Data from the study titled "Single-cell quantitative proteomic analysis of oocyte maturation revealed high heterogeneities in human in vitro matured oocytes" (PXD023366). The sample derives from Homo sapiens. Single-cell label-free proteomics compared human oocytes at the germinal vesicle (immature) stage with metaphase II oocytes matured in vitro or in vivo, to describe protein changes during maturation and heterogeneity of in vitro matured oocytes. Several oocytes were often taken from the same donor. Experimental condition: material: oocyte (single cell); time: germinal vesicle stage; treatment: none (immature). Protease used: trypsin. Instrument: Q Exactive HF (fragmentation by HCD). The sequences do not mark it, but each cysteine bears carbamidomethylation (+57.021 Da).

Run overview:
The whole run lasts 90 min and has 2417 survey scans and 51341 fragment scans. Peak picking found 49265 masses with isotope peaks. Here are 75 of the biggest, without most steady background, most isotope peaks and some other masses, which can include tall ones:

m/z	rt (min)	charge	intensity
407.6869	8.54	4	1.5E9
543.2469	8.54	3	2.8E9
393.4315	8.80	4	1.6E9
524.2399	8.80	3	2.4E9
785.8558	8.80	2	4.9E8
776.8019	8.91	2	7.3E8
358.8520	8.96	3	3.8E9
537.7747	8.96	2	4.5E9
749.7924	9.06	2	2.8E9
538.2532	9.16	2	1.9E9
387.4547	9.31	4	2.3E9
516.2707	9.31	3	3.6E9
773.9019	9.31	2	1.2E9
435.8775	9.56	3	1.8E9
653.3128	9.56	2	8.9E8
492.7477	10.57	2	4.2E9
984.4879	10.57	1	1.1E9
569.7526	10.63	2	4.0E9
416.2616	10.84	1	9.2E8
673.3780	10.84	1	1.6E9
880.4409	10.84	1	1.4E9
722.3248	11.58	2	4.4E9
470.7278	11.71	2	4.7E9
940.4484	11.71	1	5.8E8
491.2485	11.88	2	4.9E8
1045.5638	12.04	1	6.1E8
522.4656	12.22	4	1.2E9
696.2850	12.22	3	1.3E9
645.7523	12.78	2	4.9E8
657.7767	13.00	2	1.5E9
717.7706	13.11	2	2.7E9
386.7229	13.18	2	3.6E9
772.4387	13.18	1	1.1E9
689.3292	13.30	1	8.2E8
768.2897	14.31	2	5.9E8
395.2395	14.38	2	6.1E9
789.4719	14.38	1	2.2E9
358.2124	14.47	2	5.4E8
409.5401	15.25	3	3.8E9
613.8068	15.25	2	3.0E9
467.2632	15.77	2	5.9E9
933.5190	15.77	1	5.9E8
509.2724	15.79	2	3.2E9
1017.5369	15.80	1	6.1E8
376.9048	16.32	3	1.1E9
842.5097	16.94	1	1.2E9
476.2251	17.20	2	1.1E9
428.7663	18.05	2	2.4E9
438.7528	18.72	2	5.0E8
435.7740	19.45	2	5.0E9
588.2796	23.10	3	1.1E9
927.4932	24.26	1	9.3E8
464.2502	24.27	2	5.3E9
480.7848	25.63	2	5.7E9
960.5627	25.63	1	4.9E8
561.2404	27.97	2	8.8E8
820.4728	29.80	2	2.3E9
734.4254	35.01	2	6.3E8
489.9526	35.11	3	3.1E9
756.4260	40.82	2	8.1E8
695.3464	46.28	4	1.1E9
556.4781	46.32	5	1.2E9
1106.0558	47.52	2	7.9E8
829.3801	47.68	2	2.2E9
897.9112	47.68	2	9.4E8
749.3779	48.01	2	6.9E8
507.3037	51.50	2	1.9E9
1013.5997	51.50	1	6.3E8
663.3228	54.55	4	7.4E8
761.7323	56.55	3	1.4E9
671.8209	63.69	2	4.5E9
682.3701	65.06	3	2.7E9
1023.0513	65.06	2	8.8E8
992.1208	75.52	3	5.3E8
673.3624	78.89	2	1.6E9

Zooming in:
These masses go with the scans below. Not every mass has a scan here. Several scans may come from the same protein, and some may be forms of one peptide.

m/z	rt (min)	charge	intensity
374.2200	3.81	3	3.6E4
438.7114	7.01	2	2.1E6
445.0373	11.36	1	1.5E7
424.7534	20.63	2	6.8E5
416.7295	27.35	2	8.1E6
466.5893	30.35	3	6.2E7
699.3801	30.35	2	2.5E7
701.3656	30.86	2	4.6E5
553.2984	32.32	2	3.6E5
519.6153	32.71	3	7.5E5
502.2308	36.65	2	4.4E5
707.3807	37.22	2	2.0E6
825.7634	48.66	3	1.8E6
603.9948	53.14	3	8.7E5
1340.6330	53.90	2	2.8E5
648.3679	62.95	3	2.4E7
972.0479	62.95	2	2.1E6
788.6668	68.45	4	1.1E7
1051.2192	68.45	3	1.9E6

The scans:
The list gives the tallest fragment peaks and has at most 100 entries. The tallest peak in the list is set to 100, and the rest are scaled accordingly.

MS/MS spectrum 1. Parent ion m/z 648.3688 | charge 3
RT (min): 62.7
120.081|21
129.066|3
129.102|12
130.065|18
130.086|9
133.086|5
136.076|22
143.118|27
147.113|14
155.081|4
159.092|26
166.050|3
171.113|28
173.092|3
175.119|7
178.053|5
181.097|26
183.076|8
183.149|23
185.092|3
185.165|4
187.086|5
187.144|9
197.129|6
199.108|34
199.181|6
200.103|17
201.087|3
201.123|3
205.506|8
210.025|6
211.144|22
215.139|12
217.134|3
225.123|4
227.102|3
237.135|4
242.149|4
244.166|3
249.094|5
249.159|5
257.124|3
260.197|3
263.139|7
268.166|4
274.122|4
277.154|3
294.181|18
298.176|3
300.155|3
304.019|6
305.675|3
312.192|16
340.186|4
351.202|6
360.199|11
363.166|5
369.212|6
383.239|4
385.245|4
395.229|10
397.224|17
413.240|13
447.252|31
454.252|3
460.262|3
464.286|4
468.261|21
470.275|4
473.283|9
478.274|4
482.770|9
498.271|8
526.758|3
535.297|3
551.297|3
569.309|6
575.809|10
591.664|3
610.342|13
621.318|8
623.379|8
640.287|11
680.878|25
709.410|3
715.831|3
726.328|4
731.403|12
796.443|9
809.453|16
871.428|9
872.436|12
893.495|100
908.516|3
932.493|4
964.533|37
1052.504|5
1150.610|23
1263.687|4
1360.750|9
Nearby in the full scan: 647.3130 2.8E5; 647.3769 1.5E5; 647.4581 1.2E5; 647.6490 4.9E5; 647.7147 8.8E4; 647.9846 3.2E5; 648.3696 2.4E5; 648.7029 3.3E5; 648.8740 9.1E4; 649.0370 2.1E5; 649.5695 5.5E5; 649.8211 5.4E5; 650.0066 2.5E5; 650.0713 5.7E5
Peak assignments: 143.118 [a2], 159.092 [immonium W], 171.113 [b2], 175.119 [y1], 181.097 [internal-PT-H2O], 183.149 [internal-LP-CO], 185.092 [internal-PS], 187.144 [internal-TI-CO], 197.129 [internal-TI-H2O], 199.108 [internal-PT], 211.144 [internal-LP], 215.139 [internal-TI], 237.135 [internal-VH], 268.166 [b3], 294.181 [internal-LPT-H2O], 305.675 [y5(2+)], 312.192 [internal-LPT], 351.202 [b4-H2O], 360.199 [y3], 369.212 [b4], 397.224 [internal-PLW], 413.240 [internal-PTIT], 447.252 [y8(2+)], 464.286 [b5-H2O], 468.261 [internal-PLWA], 473.283 [y4], 482.770 [y9(2+)], 498.271 [internal-TPLW], 575.809 [y10(2+)], 591.664 [y16(3+)], 610.342 [y5], 623.379 [internal-PTITPL], 680.878 [y12(2+)], 709.410 [y6], 731.403 [y13(2+)], 796.443 [y7], 893.495 [y8], 964.533 [y9], 1150.610 [y10], 1263.687 [y11], 1360.750 [y12]
Putative peptide: GLPTITPLWAPSVHIGQR - 99%
Source protein: Astacin-like metalloendopeptidase (ASTL, Q6HA08)

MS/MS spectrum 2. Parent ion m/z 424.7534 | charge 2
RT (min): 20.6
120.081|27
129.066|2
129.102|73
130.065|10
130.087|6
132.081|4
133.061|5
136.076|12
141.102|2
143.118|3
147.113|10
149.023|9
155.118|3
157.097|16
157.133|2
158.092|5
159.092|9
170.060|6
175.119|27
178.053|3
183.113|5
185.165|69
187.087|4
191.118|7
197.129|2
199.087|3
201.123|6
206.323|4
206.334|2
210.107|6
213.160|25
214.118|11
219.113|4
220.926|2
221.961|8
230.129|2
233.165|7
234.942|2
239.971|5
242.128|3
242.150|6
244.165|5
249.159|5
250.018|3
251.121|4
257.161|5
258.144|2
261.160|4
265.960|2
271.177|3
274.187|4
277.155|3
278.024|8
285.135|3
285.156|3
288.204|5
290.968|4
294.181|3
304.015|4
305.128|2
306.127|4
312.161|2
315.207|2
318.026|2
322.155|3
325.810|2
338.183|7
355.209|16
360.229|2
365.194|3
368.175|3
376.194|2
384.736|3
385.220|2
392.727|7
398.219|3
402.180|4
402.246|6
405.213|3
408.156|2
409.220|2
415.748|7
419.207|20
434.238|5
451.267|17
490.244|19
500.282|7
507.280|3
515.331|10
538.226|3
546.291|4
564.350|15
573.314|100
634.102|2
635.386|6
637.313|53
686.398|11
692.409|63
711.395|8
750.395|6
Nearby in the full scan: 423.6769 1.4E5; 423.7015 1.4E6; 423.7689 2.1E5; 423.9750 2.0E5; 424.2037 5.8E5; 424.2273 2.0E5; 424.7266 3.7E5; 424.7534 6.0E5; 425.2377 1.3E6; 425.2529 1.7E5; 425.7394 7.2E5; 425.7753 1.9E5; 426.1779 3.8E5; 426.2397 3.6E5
Peak assignments: 129.102 [a2], 136.076 [immonium Y], 157.097 [b2], 158.092 [y1-NH3], 175.119 [y1], 214.118 [b3], 242.150 [internal-GAI], 257.161 [a4], 271.177 [y2-NH3], 285.156 [b4], 288.204 [y2], 405.213 [internal-GAIY], 415.748 [precursor-H2O(2+)], 434.238 [y3-NH3], 451.267 [y3], 564.350 [y4], 635.386 [y5], 692.409 [y6]
Putative peptide: GVGAIYIR - 99%
Source protein: Cysteine desulfurase (NFS1, Q9Y697)
Probable co-eluting peptide: VLFAPM[+15.9949]R/2 at m/z 425.24, with 213.160 [b2], 322.155 [y2], 360.229 [b3], 419.207 [y3], 490.244 [y4], 637.313 [y5], 750.395 [y6]

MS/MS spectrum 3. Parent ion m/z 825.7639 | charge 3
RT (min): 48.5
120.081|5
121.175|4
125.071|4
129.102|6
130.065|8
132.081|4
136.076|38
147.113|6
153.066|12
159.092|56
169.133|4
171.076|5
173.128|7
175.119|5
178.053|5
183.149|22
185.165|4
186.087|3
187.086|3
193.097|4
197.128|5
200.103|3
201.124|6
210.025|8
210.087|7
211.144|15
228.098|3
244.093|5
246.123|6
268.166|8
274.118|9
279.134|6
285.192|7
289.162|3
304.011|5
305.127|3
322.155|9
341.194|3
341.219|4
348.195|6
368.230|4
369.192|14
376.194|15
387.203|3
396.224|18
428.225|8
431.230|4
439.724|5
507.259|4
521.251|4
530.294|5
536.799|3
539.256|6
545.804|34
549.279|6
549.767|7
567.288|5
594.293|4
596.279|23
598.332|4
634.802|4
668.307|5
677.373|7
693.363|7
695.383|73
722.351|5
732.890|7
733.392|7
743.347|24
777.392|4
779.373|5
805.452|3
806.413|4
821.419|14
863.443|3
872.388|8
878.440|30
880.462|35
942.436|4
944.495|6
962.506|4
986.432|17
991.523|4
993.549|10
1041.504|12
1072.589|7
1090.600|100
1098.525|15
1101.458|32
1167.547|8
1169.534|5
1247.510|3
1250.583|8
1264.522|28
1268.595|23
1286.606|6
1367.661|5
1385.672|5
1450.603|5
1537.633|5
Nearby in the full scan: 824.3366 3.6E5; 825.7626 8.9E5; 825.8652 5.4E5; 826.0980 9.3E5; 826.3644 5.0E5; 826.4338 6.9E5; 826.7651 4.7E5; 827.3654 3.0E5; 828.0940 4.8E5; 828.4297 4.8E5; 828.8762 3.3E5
Peak assignments: 129.102 [y1-H2O], 136.076 [immonium Y], 147.113 [y1], 169.133 [a2], 173.128 [internal-TV-CO], 183.149 [internal-PL-CO], 186.087 [internal-QG], 197.128 [b2], 201.124 [internal-TV], 211.144 [internal-PL], 268.166 [internal-PLG], 341.194 [y3], 348.195 [y7(2+)], 396.224 [internal-PLGQ], 428.225 [y4], 431.230 [internal-PYGL], 530.294 [b5], 536.799 [y11-H2O(2+)], 545.804 [y11(2+)], 549.279 [internal-PGLSGH], 594.293 [internal-PYGLY], 598.332 [y6], 677.373 [y7-H2O], 693.363 [b6], 695.383 [y7], 722.351 [internal-PYGLYQ], 806.413 [y8-NH3], 821.419 [b7], 863.443 [y9-NH3], 878.440 [b8], 880.462 [y9], 993.549 [y10], 1041.504 [b9], 1072.589 [y11-H2O], 1090.600 [y11], 1098.525 [b10], 1167.547 [b11-H2O], 1268.595 [b12-H2O], 1286.606 [b12], 1367.661 [b13-H2O], 1385.672 [b13]
Putative peptide: VPYGLYQGYGSTVPLGQPGLSGHK - 85% or PVYGLYQGYGSTVPLGQPGLSGHK - 15%
The peaks leave doubt about the order of one residue pair.
Source protein: Protein ZAR1-like (ZAR1L, A6NP61)

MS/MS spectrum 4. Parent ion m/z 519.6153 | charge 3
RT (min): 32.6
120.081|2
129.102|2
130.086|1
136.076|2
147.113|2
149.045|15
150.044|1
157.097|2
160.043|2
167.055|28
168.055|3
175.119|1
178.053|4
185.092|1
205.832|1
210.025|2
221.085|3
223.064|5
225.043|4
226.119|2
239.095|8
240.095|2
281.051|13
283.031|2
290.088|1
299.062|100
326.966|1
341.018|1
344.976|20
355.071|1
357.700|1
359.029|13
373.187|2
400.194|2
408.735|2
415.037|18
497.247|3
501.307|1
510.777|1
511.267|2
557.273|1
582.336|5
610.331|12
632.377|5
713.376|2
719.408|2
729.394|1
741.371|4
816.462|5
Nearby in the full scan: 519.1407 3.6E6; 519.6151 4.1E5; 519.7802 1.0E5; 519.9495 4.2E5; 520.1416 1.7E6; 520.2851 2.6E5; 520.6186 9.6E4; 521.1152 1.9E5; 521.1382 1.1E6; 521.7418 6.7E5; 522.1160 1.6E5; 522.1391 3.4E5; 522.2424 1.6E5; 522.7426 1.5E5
Peak assignments: 120.081 [immonium F], 129.102 [y1-H2O], 130.086 [y1-NH3], 147.113 [y1], 400.194 [b3], 408.735 [y7(2+)], 497.247 [b4], 582.336 [a5], 610.331 [b5], 632.377 [y5], 713.376 [y12-NH3(2+)], 719.408 [y6], 741.371 [b6], 816.462 [y7]
Putative peptide: NREPLMPSPQFIK - 90%
Source protein: Mitochondrial import receptor subunit TOM70 (TOMM70, O94826)

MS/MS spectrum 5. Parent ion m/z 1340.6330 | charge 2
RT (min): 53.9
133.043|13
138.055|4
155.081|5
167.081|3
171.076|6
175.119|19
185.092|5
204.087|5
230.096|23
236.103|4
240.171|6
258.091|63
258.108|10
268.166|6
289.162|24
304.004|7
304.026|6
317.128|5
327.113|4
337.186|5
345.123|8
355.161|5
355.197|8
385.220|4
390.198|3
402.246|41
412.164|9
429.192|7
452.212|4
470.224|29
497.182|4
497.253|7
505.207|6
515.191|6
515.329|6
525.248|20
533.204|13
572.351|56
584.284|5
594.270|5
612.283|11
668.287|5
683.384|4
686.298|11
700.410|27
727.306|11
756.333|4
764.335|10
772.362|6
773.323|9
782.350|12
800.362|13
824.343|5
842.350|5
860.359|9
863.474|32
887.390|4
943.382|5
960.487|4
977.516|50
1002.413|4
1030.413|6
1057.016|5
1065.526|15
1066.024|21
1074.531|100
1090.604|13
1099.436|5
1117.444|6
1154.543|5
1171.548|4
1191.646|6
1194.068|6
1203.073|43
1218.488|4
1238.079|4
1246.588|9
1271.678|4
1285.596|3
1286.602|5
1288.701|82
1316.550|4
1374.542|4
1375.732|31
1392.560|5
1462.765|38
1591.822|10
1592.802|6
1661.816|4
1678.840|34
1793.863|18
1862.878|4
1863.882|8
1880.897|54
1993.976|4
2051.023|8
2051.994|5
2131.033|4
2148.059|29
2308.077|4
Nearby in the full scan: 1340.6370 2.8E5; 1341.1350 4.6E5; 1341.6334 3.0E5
Peak assignments: 133.043 [immonium C(cam)], 155.081 [internal-PG], 167.081 [internal-SP-H2O], 171.076 [b2-H2O], 175.119 [y1], 185.092 [internal-SP], 230.096 [internal-PC-CO], 258.091 [internal-PC], 258.108 [b3-H2O], 268.166 [internal-PGI], 289.162 [y2], 327.113 [internal-SPC-H2O], 345.123 [internal-SPC], 355.161 [b4-H2O], 355.197 [internal-PGIS], 385.220 [y3-NH3], 402.246 [y3], 412.164 [internal-PCPG], 470.224 [internal-PGISN[+0.9840]], 505.207 [a5], 515.191 [b5-H2O], 515.329 [y4], 525.248 [internal-PCPGI], 533.204 [b5], 572.351 [y5], 612.283 [internal-PCPGIS], 683.384 [y6-NH3], 700.410 [y6], 772.362 [a8], 782.350 [b8-H2O], 800.362 [b8], 863.474 [y7], 887.390 [b9], 960.487 [y8-NH3], 977.516 [y8], 1002.413 [b10], 1065.526 [y20-H2O(2+)], 1066.024 [y20-NH3(2+)], 1074.531 [y20(2+)], 1090.604 [y9], 1154.543 [y21(2+)], 1191.646 [y10], 1194.068 [y22-H2O(2+)], 1203.073 [y22(2+)], 1218.488 [b12], 1238.079 [y23-NH3(2+)], 1246.588 [y23(2+)], 1271.678 [y11-NH3], 1288.701 [y11], 1374.542 [b14-H2O], 1375.732 [y12], 1392.560 [b14], 1462.765 [y13], 1661.816 [y15-NH3], 1678.840 [y15], 1793.863 [y16], 1862.878 [y17-H2O], 1863.882 [y17-NH3], 1880.897 [y17], 1993.976 [y18], 2131.033 [y20-NH3], 2148.059 [y20], 2308.077 [y21]
Putative peptide: STSPCPGISN[+0.9840]SESSPTLNYQGILNR - 99%
Source protein: Transducin-like enhancer protein 6 (TLE6, Q9H808)

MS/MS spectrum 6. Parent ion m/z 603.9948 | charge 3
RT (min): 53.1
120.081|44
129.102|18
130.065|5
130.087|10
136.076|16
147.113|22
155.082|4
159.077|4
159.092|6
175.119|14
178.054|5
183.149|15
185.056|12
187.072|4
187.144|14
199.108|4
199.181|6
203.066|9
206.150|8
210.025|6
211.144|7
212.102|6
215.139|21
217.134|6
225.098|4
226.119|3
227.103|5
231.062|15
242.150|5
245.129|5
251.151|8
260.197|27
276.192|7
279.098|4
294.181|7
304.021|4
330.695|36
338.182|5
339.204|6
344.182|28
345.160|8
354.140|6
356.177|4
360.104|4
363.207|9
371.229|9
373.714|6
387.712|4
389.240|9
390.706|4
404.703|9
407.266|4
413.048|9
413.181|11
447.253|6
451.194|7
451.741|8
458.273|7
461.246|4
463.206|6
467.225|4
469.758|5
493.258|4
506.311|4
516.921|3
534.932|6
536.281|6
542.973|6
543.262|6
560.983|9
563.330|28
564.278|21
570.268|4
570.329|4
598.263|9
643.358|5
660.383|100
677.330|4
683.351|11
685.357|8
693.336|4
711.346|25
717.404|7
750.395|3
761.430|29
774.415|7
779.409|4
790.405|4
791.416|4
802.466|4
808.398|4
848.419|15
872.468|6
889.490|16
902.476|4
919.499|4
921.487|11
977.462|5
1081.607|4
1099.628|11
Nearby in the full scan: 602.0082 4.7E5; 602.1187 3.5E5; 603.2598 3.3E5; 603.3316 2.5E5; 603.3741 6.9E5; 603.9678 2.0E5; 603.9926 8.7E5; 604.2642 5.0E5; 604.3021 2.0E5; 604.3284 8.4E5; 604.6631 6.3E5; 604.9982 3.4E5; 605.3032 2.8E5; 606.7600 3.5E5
Peak assignments: 120.081 [immonium F], 175.119 [y1], 217.134 [a2], 226.119 [internal-PGA], 245.129 [b2], 330.695 [y6(2+)], 338.182 [internal-SHL], 339.204 [internal-PIQ], 354.140 [internal-ESH], 356.177 [b6(2+)], 404.703 [b7(2+)], 451.194 [internal-PESH], 461.246 [b8(2+)], 467.225 [internal-ESHL], 506.311 [y4], 563.330 [y5], 564.278 [internal-PESHL], 570.268 [a5], 598.263 [b5], 643.358 [y6-NH3], 660.383 [y6], 683.351 [a6], 693.336 [b6-H2O], 711.346 [b6], 761.430 [y7], 774.415 [y14-H2O(2+)], 808.398 [b7], 872.468 [y8-NH3], 889.490 [y8], 921.487 [b8], 1081.607 [y10-H2O], 1099.628 [y10]
Putative peptide: FPESHLPIQTPGAFLR - 99%
Source protein: Transducin-like enhancer protein 6 (TLE6, Q9H808)
Probable co-eluting peptide: DDEYDYLFK/2 at m/z 604.26, with 147.113 [y1], 231.062 [b2], 294.181 [y2], 360.104 [b3], 407.266 [y3], 570.329 [y4], 685.357 [y5], 848.419 [y6], 977.462 [y7]

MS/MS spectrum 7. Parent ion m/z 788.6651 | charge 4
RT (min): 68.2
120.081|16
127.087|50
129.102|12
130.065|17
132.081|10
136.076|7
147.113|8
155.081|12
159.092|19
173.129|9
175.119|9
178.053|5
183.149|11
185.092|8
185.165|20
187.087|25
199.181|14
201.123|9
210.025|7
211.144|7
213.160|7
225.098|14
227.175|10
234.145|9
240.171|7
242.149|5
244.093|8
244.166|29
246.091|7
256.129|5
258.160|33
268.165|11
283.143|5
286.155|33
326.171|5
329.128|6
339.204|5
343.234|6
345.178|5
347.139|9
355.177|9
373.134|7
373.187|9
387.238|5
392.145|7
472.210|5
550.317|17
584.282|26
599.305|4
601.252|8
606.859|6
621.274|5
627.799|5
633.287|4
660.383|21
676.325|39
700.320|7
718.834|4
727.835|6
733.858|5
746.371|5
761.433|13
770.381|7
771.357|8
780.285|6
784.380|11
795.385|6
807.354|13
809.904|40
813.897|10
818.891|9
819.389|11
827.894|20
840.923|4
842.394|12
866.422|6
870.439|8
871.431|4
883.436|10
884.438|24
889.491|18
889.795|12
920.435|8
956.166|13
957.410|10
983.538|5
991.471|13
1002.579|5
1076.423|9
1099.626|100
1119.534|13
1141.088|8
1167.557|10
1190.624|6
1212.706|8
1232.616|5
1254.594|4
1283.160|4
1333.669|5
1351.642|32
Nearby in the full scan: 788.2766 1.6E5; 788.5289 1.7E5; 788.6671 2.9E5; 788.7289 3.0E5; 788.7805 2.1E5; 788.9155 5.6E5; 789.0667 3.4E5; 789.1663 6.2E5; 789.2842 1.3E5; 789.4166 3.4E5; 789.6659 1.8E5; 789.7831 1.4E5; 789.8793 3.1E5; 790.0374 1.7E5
Compared with scan 6, this peptide measures about 1341.67 Da heavier. Shared peaks include scan 6's y1, y6, y7, y8 and y10.
Peak assignments: 120.081 [immonium F], 159.092 [immonium W], 175.119 [y1], 256.129 [internal-TPG], 258.160 [a2], 286.155 [b2], 339.204 [internal-PIQ], 355.177 [b3-H2O], 373.187 [b3], 550.317 [y10(2+)], 606.859 [y11(2+)], 660.383 [y6], 761.433 [y7], 889.491 [y8], 956.166 [y26(3+)], 983.538 [y17(2+)], 1002.579 [y9], 1099.626 [y10], 1141.088 [y20(2+)], 1190.624 [y21(2+)], 1212.706 [y11], 1283.160 [y23(2+)]
Putative peptide: VWSLTGQVAEDRFPESHLPIQTPGAFLR - 99%
Source protein: Transducin-like enhancer protein 6 (TLE6, Q9H808)

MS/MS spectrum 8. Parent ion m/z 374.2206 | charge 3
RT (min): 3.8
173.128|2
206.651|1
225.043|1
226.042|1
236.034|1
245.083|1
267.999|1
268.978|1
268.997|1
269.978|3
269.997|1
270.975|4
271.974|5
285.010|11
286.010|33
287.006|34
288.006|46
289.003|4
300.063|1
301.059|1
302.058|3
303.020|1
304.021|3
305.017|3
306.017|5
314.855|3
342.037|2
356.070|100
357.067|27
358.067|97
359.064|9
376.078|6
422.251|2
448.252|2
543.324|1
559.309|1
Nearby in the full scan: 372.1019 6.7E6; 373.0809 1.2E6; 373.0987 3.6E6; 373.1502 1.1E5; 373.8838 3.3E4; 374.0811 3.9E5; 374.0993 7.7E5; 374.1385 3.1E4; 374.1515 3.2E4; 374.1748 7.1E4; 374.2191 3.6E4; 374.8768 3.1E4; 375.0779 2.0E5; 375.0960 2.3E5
Peak assignments: 422.251 [b4], 448.252 [y4], 543.324 [y5-H2O], 559.309 [b5]
Putative peptide: RPPAHISSVR with an M+1 precursor - 55%
Source protein: Polyadenylate-binding protein 1-like (PABPC1L, Q4VXU2), if the peptide is right

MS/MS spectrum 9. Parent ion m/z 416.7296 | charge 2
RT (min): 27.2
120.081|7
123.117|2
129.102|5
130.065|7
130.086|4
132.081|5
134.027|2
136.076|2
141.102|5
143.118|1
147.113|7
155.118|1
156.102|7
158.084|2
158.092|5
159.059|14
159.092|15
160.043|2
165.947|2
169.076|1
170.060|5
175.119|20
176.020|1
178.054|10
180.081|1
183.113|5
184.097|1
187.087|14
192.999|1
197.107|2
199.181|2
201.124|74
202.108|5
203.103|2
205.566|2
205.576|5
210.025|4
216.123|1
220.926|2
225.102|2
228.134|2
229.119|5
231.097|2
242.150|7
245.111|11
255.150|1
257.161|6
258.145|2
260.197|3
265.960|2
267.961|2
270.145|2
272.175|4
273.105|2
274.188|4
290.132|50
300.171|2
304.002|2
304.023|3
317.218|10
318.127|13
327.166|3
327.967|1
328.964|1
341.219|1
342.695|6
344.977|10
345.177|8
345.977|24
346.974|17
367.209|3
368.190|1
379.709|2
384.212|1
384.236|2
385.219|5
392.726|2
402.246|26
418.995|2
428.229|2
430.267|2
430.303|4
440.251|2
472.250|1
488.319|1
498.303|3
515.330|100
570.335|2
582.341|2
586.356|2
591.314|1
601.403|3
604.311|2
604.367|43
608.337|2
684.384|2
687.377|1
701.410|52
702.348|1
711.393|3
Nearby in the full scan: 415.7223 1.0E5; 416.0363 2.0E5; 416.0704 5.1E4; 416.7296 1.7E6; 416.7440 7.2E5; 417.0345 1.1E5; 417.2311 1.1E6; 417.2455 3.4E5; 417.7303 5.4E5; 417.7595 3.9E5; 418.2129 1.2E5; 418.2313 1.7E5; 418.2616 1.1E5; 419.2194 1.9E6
Peak assignments: 158.092 [y1-NH3], 159.092 [immonium W], 175.119 [y1], 228.134 [internal-LGG], 290.132 [a2], 318.127 [b2], 341.219 [internal-LLGG], 384.236 [y4-H2O], 385.219 [y4-NH3], 402.246 [y4], 498.303 [y5-NH3], 515.330 [y5]
Putative peptide: WMLLGGR - 65%
Source protein: Solute carrier family 2, facilitated glucose transporter member 8 (SLC2A8, Q9NY64), if the peptide is right

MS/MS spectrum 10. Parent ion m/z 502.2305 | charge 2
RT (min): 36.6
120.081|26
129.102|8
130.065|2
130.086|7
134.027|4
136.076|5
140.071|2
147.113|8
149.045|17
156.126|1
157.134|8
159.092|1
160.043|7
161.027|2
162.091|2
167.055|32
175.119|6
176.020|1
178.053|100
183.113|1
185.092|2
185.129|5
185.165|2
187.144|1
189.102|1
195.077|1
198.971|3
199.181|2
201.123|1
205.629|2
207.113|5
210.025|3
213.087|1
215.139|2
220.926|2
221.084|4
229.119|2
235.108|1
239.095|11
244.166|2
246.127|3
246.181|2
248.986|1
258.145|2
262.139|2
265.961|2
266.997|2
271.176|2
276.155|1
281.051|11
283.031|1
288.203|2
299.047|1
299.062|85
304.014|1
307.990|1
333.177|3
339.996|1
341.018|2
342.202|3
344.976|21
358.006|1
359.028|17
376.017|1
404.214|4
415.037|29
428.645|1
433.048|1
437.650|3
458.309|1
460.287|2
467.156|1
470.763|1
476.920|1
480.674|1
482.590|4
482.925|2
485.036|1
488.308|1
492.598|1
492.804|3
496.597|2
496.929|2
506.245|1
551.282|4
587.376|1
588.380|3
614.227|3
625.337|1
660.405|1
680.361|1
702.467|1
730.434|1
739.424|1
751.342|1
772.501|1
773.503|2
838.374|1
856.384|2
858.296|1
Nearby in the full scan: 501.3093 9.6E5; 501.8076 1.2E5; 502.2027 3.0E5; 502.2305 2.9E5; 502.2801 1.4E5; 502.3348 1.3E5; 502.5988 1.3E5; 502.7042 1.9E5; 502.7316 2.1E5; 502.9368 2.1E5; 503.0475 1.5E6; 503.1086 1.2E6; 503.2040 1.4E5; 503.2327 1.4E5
Peak assignments: 120.081 [immonium F], 129.102 [y1-H2O], 130.086 [y1-NH3], 147.113 [y1], 207.113 [a2], 235.108 [b2], 258.145 [y2-H2O], 276.155 [y2], 404.214 [y3], 551.282 [y4], 751.342 [y6-H2O], 838.374 [y7-H2O], 856.384 [y7]
Putative peptide: FSAM[+15.9949]FQEK - 90%
Source protein: Apoptosis-stimulating of p53 protein 1 (PPP1R13B, Q96KQ4)

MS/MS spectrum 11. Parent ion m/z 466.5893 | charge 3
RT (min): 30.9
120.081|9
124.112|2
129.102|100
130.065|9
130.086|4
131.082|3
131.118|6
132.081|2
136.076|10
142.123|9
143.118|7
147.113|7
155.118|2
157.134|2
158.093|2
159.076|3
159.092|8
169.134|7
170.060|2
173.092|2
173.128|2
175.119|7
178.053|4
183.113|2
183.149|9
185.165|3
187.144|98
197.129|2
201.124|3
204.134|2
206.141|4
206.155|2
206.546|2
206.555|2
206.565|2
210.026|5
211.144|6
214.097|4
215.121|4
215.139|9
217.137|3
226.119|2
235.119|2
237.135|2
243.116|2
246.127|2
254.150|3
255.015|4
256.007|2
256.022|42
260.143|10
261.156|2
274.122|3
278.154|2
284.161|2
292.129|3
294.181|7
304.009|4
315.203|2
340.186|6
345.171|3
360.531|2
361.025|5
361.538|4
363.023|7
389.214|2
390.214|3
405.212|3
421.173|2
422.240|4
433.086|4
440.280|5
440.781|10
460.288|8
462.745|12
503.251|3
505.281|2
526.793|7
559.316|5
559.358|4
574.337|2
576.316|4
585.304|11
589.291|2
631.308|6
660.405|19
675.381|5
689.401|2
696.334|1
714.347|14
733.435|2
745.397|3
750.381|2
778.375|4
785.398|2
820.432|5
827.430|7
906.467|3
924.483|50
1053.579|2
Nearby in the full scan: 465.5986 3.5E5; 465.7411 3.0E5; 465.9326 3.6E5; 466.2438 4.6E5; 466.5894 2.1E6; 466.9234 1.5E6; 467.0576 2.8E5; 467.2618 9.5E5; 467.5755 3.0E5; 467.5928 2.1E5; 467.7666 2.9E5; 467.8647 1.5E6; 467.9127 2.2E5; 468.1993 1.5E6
Peak assignments: 120.081 [immonium F], 129.102 [y1-H2O], 130.086 [y1-NH3], 136.076 [immonium Y], 147.113 [y1], 187.144 [a2], 197.129 [b2-H2O], 215.139 [b2], 294.181 [y2], 340.186 [internal-PLE], 405.212 [y3-NH3], 421.173 [internal-EYQ], 422.240 [y3], 462.745 [y7(2+)], 503.251 [internal-PLEY], 526.793 [y8(2+)], 585.304 [y4], 631.308 [internal-PLEYQ], 696.334 [y5-H2O], 714.347 [y5], 778.375 [internal-PLEYQF], 827.430 [y6], 906.467 [y7-H2O], 924.483 [y7]
Putative peptide: TIMKPLEYQFK - 99%
Source protein: Transducin-like enhancer protein 6 (TLE6, Q9H808)

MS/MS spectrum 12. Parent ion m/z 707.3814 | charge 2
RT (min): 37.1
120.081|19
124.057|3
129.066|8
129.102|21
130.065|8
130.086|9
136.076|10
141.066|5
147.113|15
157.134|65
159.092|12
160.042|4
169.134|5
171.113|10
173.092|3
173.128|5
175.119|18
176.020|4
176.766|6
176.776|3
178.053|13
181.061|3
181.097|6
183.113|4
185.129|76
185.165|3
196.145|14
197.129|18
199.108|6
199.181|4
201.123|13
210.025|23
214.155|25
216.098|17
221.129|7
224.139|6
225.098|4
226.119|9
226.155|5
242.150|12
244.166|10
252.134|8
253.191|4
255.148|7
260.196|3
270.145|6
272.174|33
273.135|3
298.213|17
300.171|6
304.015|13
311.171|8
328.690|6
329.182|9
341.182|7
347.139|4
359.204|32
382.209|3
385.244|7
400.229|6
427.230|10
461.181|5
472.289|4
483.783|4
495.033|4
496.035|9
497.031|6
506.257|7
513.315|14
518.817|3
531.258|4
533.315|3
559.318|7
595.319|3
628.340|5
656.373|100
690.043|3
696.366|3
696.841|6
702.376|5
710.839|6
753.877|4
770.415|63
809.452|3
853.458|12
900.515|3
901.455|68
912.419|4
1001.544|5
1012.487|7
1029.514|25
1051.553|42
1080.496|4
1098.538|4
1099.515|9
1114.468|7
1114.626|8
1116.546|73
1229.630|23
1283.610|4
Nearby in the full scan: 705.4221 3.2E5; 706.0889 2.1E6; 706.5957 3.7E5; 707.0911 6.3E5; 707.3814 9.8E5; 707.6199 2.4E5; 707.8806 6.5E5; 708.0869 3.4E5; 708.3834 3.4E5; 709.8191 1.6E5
Peak assignments: 157.134 [a2], 173.128 [internal-LS-CO], 175.119 [y1], 183.113 [internal-LS-H2O], 185.129 [b2], 201.123 [internal-LS], 216.098 [internal-SQ], 255.148 [y2-NH3], 272.174 [y2], 298.213 [b3], 311.171 [internal-LSQ-H2O], 328.690 [y6(2+)], 329.182 [internal-LSQ], 347.139 [internal-SQM], 359.204 [y3], 385.244 [b4], 461.181 [internal-SQMN], 472.289 [y4], 506.257 [y9-H2O(2+)], 559.318 [y5], 656.373 [y6], 770.415 [y7], 901.455 [y8], 1012.487 [y9-NH3], 1029.514 [y9], 1098.538 [y10-H2O], 1099.515 [y10-NH3], 1116.546 [y10], 1229.630 [y11]
Putative peptide: AILSQMNPSLSPR - 99%
Source protein: Protein ZAR1-like (ZAR1L, A6NP61)

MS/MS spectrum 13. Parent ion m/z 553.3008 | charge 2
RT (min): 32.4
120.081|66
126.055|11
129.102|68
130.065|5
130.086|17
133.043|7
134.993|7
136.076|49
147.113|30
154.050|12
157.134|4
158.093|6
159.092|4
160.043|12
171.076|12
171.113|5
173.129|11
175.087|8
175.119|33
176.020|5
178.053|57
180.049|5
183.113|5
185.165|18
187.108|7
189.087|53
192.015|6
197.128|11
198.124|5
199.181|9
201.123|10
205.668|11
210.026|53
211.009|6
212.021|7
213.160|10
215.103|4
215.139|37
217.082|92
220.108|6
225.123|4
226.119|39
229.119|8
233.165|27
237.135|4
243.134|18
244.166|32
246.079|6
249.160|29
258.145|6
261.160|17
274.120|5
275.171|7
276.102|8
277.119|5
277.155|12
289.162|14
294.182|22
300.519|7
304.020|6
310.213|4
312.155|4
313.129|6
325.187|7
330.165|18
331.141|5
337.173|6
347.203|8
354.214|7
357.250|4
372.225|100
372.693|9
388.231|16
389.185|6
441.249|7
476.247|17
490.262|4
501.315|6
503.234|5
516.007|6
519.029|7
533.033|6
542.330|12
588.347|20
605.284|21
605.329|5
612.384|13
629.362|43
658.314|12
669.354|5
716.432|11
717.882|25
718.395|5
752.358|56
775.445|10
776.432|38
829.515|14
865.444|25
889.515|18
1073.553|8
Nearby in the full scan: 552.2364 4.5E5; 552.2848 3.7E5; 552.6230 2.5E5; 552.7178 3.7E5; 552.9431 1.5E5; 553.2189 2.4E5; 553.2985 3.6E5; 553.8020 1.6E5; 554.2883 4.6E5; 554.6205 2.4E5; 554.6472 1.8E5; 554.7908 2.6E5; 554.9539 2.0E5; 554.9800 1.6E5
Peak assignments: 120.081 [immonium F], 129.102 [y1-H2O], 130.086 [y1-NH3], 147.113 [y1], 189.087 [a2], 217.082 [b2], 258.145 [y2-NH3], 275.171 [y2], 312.155 [b3-H2O], 330.165 [b3], 354.214 [y3-H2O], 372.225 [y3], 542.330 [y5], 629.362 [y6], 776.432 [y7], 889.515 [y8]
Putative peptide: SELFSGLPQK - 99%
Source protein: Probable arginine--tRNA ligase, mitochondrial (RARS2, Q5T160)

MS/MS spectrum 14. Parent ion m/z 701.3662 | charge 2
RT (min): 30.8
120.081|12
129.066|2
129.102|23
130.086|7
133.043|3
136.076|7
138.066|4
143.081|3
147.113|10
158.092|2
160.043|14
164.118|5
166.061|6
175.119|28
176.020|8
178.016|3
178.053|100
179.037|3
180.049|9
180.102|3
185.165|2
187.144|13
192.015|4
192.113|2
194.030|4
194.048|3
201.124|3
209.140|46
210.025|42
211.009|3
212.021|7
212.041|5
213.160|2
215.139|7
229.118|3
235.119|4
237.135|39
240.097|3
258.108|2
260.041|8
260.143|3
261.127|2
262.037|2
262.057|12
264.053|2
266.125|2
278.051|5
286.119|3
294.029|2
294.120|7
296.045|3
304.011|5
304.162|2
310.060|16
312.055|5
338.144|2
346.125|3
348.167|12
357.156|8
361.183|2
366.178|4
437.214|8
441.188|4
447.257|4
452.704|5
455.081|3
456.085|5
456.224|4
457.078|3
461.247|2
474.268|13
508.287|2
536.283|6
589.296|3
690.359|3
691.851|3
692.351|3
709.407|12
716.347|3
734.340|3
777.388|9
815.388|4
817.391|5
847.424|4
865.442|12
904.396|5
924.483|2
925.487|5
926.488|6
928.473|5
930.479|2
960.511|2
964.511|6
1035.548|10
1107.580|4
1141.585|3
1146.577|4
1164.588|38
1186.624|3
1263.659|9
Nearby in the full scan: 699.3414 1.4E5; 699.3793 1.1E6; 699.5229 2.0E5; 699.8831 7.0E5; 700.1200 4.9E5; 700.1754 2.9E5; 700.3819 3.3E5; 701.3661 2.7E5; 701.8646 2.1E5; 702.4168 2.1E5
Peak assignments: 136.076 [immonium Y], 158.092 [y1-NH3], 175.119 [y1], 209.140 [a2], 237.135 [b2], 348.167 [b3-H2O], 361.183 [y3], 366.178 [b3], 437.214 [b4], 474.268 [y4], 508.287 [a5], 536.283 [b5], 589.296 [y5], 691.851 [precursor-H2O(2+)], 692.351 [precursor-NH3(2+)], 847.424 [y7-H2O], 865.442 [y7], 964.511 [y8], 1035.548 [y9], 1146.577 [y10-H2O], 1164.588 [y10], 1263.659 [y11]
Putative peptide: HVEAVYIDIADR with an M+1 precursor - 90%
Source protein: Phosphatidylinositol transfer protein alpha isoform (PITPNA, Q00169)

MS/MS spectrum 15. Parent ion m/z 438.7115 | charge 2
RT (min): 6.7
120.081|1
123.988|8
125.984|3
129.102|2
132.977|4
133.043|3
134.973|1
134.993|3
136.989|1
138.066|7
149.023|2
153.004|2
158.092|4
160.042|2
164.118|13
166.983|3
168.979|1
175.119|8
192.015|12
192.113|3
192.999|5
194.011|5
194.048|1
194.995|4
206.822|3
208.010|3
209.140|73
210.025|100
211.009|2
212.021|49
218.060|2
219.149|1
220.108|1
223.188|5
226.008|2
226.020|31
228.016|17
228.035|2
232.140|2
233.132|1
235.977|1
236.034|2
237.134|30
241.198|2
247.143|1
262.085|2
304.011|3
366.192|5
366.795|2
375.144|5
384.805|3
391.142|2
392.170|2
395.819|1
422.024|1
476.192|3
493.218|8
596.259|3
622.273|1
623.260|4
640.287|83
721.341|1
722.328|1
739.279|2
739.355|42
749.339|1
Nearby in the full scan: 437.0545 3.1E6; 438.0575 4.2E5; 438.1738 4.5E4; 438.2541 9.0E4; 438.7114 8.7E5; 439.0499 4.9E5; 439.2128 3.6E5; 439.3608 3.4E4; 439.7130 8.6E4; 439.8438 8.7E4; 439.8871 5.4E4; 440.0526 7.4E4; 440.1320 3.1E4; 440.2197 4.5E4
Peak assignments: 120.081 [immonium F], 133.043 [immonium C(cam)], 158.092 [y1-NH3], 175.119 [y1], 209.140 [a2], 218.060 [internal-CG], 219.149 [internal-VF-CO], 232.140 [y2], 237.134 [b2], 247.143 [internal-VF], 262.085 [internal-TC], 366.192 [b3-H2O], 375.144 [y3-NH3], 392.170 [y3], 476.192 [y4-NH3], 493.218 [y4], 622.273 [y5-H2O], 623.260 [y5-NH3], 640.287 [y5], 721.341 [y6-H2O], 722.328 [y6-NH3], 739.355 [y6]
Putative peptide: HVFTCGR - 99%
Source protein: Transducin-like enhancer protein 6 (TLE6, Q9H808)

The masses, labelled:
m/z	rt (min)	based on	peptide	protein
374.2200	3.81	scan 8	RPPAHISSVR with an M+1 precursor (uncertain)	PABPC1L, if the peptide is right
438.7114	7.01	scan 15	HVFTCGR	TLE6
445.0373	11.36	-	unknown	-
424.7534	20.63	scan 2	GVGAIYIR	NFS1
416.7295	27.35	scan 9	WMLLGGR (uncertain)	SLC2A8, if the peptide is right
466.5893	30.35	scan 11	TIMKPLEYQFK	TLE6
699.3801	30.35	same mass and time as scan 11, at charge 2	TIMKPLEYQFK	TLE6
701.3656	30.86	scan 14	HVEAVYIDIADR with an M+1 precursor	PITPNA
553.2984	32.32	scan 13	SELFSGLPQK	RARS2
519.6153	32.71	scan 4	NREPLMPSPQFIK	TOMM70
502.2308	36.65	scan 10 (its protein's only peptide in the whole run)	FSAM[+15.9949]FQEK	PPP1R13B (rests on one peptide)
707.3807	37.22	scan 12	AILSQMNPSLSPR	ZAR1L
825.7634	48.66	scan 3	VPYGLYQGYGSTVPLGQPGLSGHK	ZAR1L
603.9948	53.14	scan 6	FPESHLPIQTPGAFLR	TLE6
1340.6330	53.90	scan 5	STSPCPGISN[+0.9840]SESSPTLNYQGILNR	TLE6
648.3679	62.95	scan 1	GLPTITPLWAPSVHIGQR	ASTL
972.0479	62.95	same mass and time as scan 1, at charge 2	GLPTITPLWAPSVHIGQR	ASTL
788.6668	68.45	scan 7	VWSLTGQVAEDRFPESHLPIQTPGAFLR	TLE6
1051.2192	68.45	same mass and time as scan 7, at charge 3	VWSLTGQVAEDRFPESHLPIQTPGAFLR	TLE6

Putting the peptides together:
- Scans 3 and 12: 2 peptides of Protein ZAR1-like (ZAR1L, A6NP61). These scans cover residues 7-30 and 70-82 of its 321 residues.
- Scans 5, 6, 7, 11 and 15: 5 peptides of Transducin-like enhancer protein 6 (TLE6, Q9H808). These scans cover residues 15-39, 300-306, 311-338 and 450-460 of its 572 residues.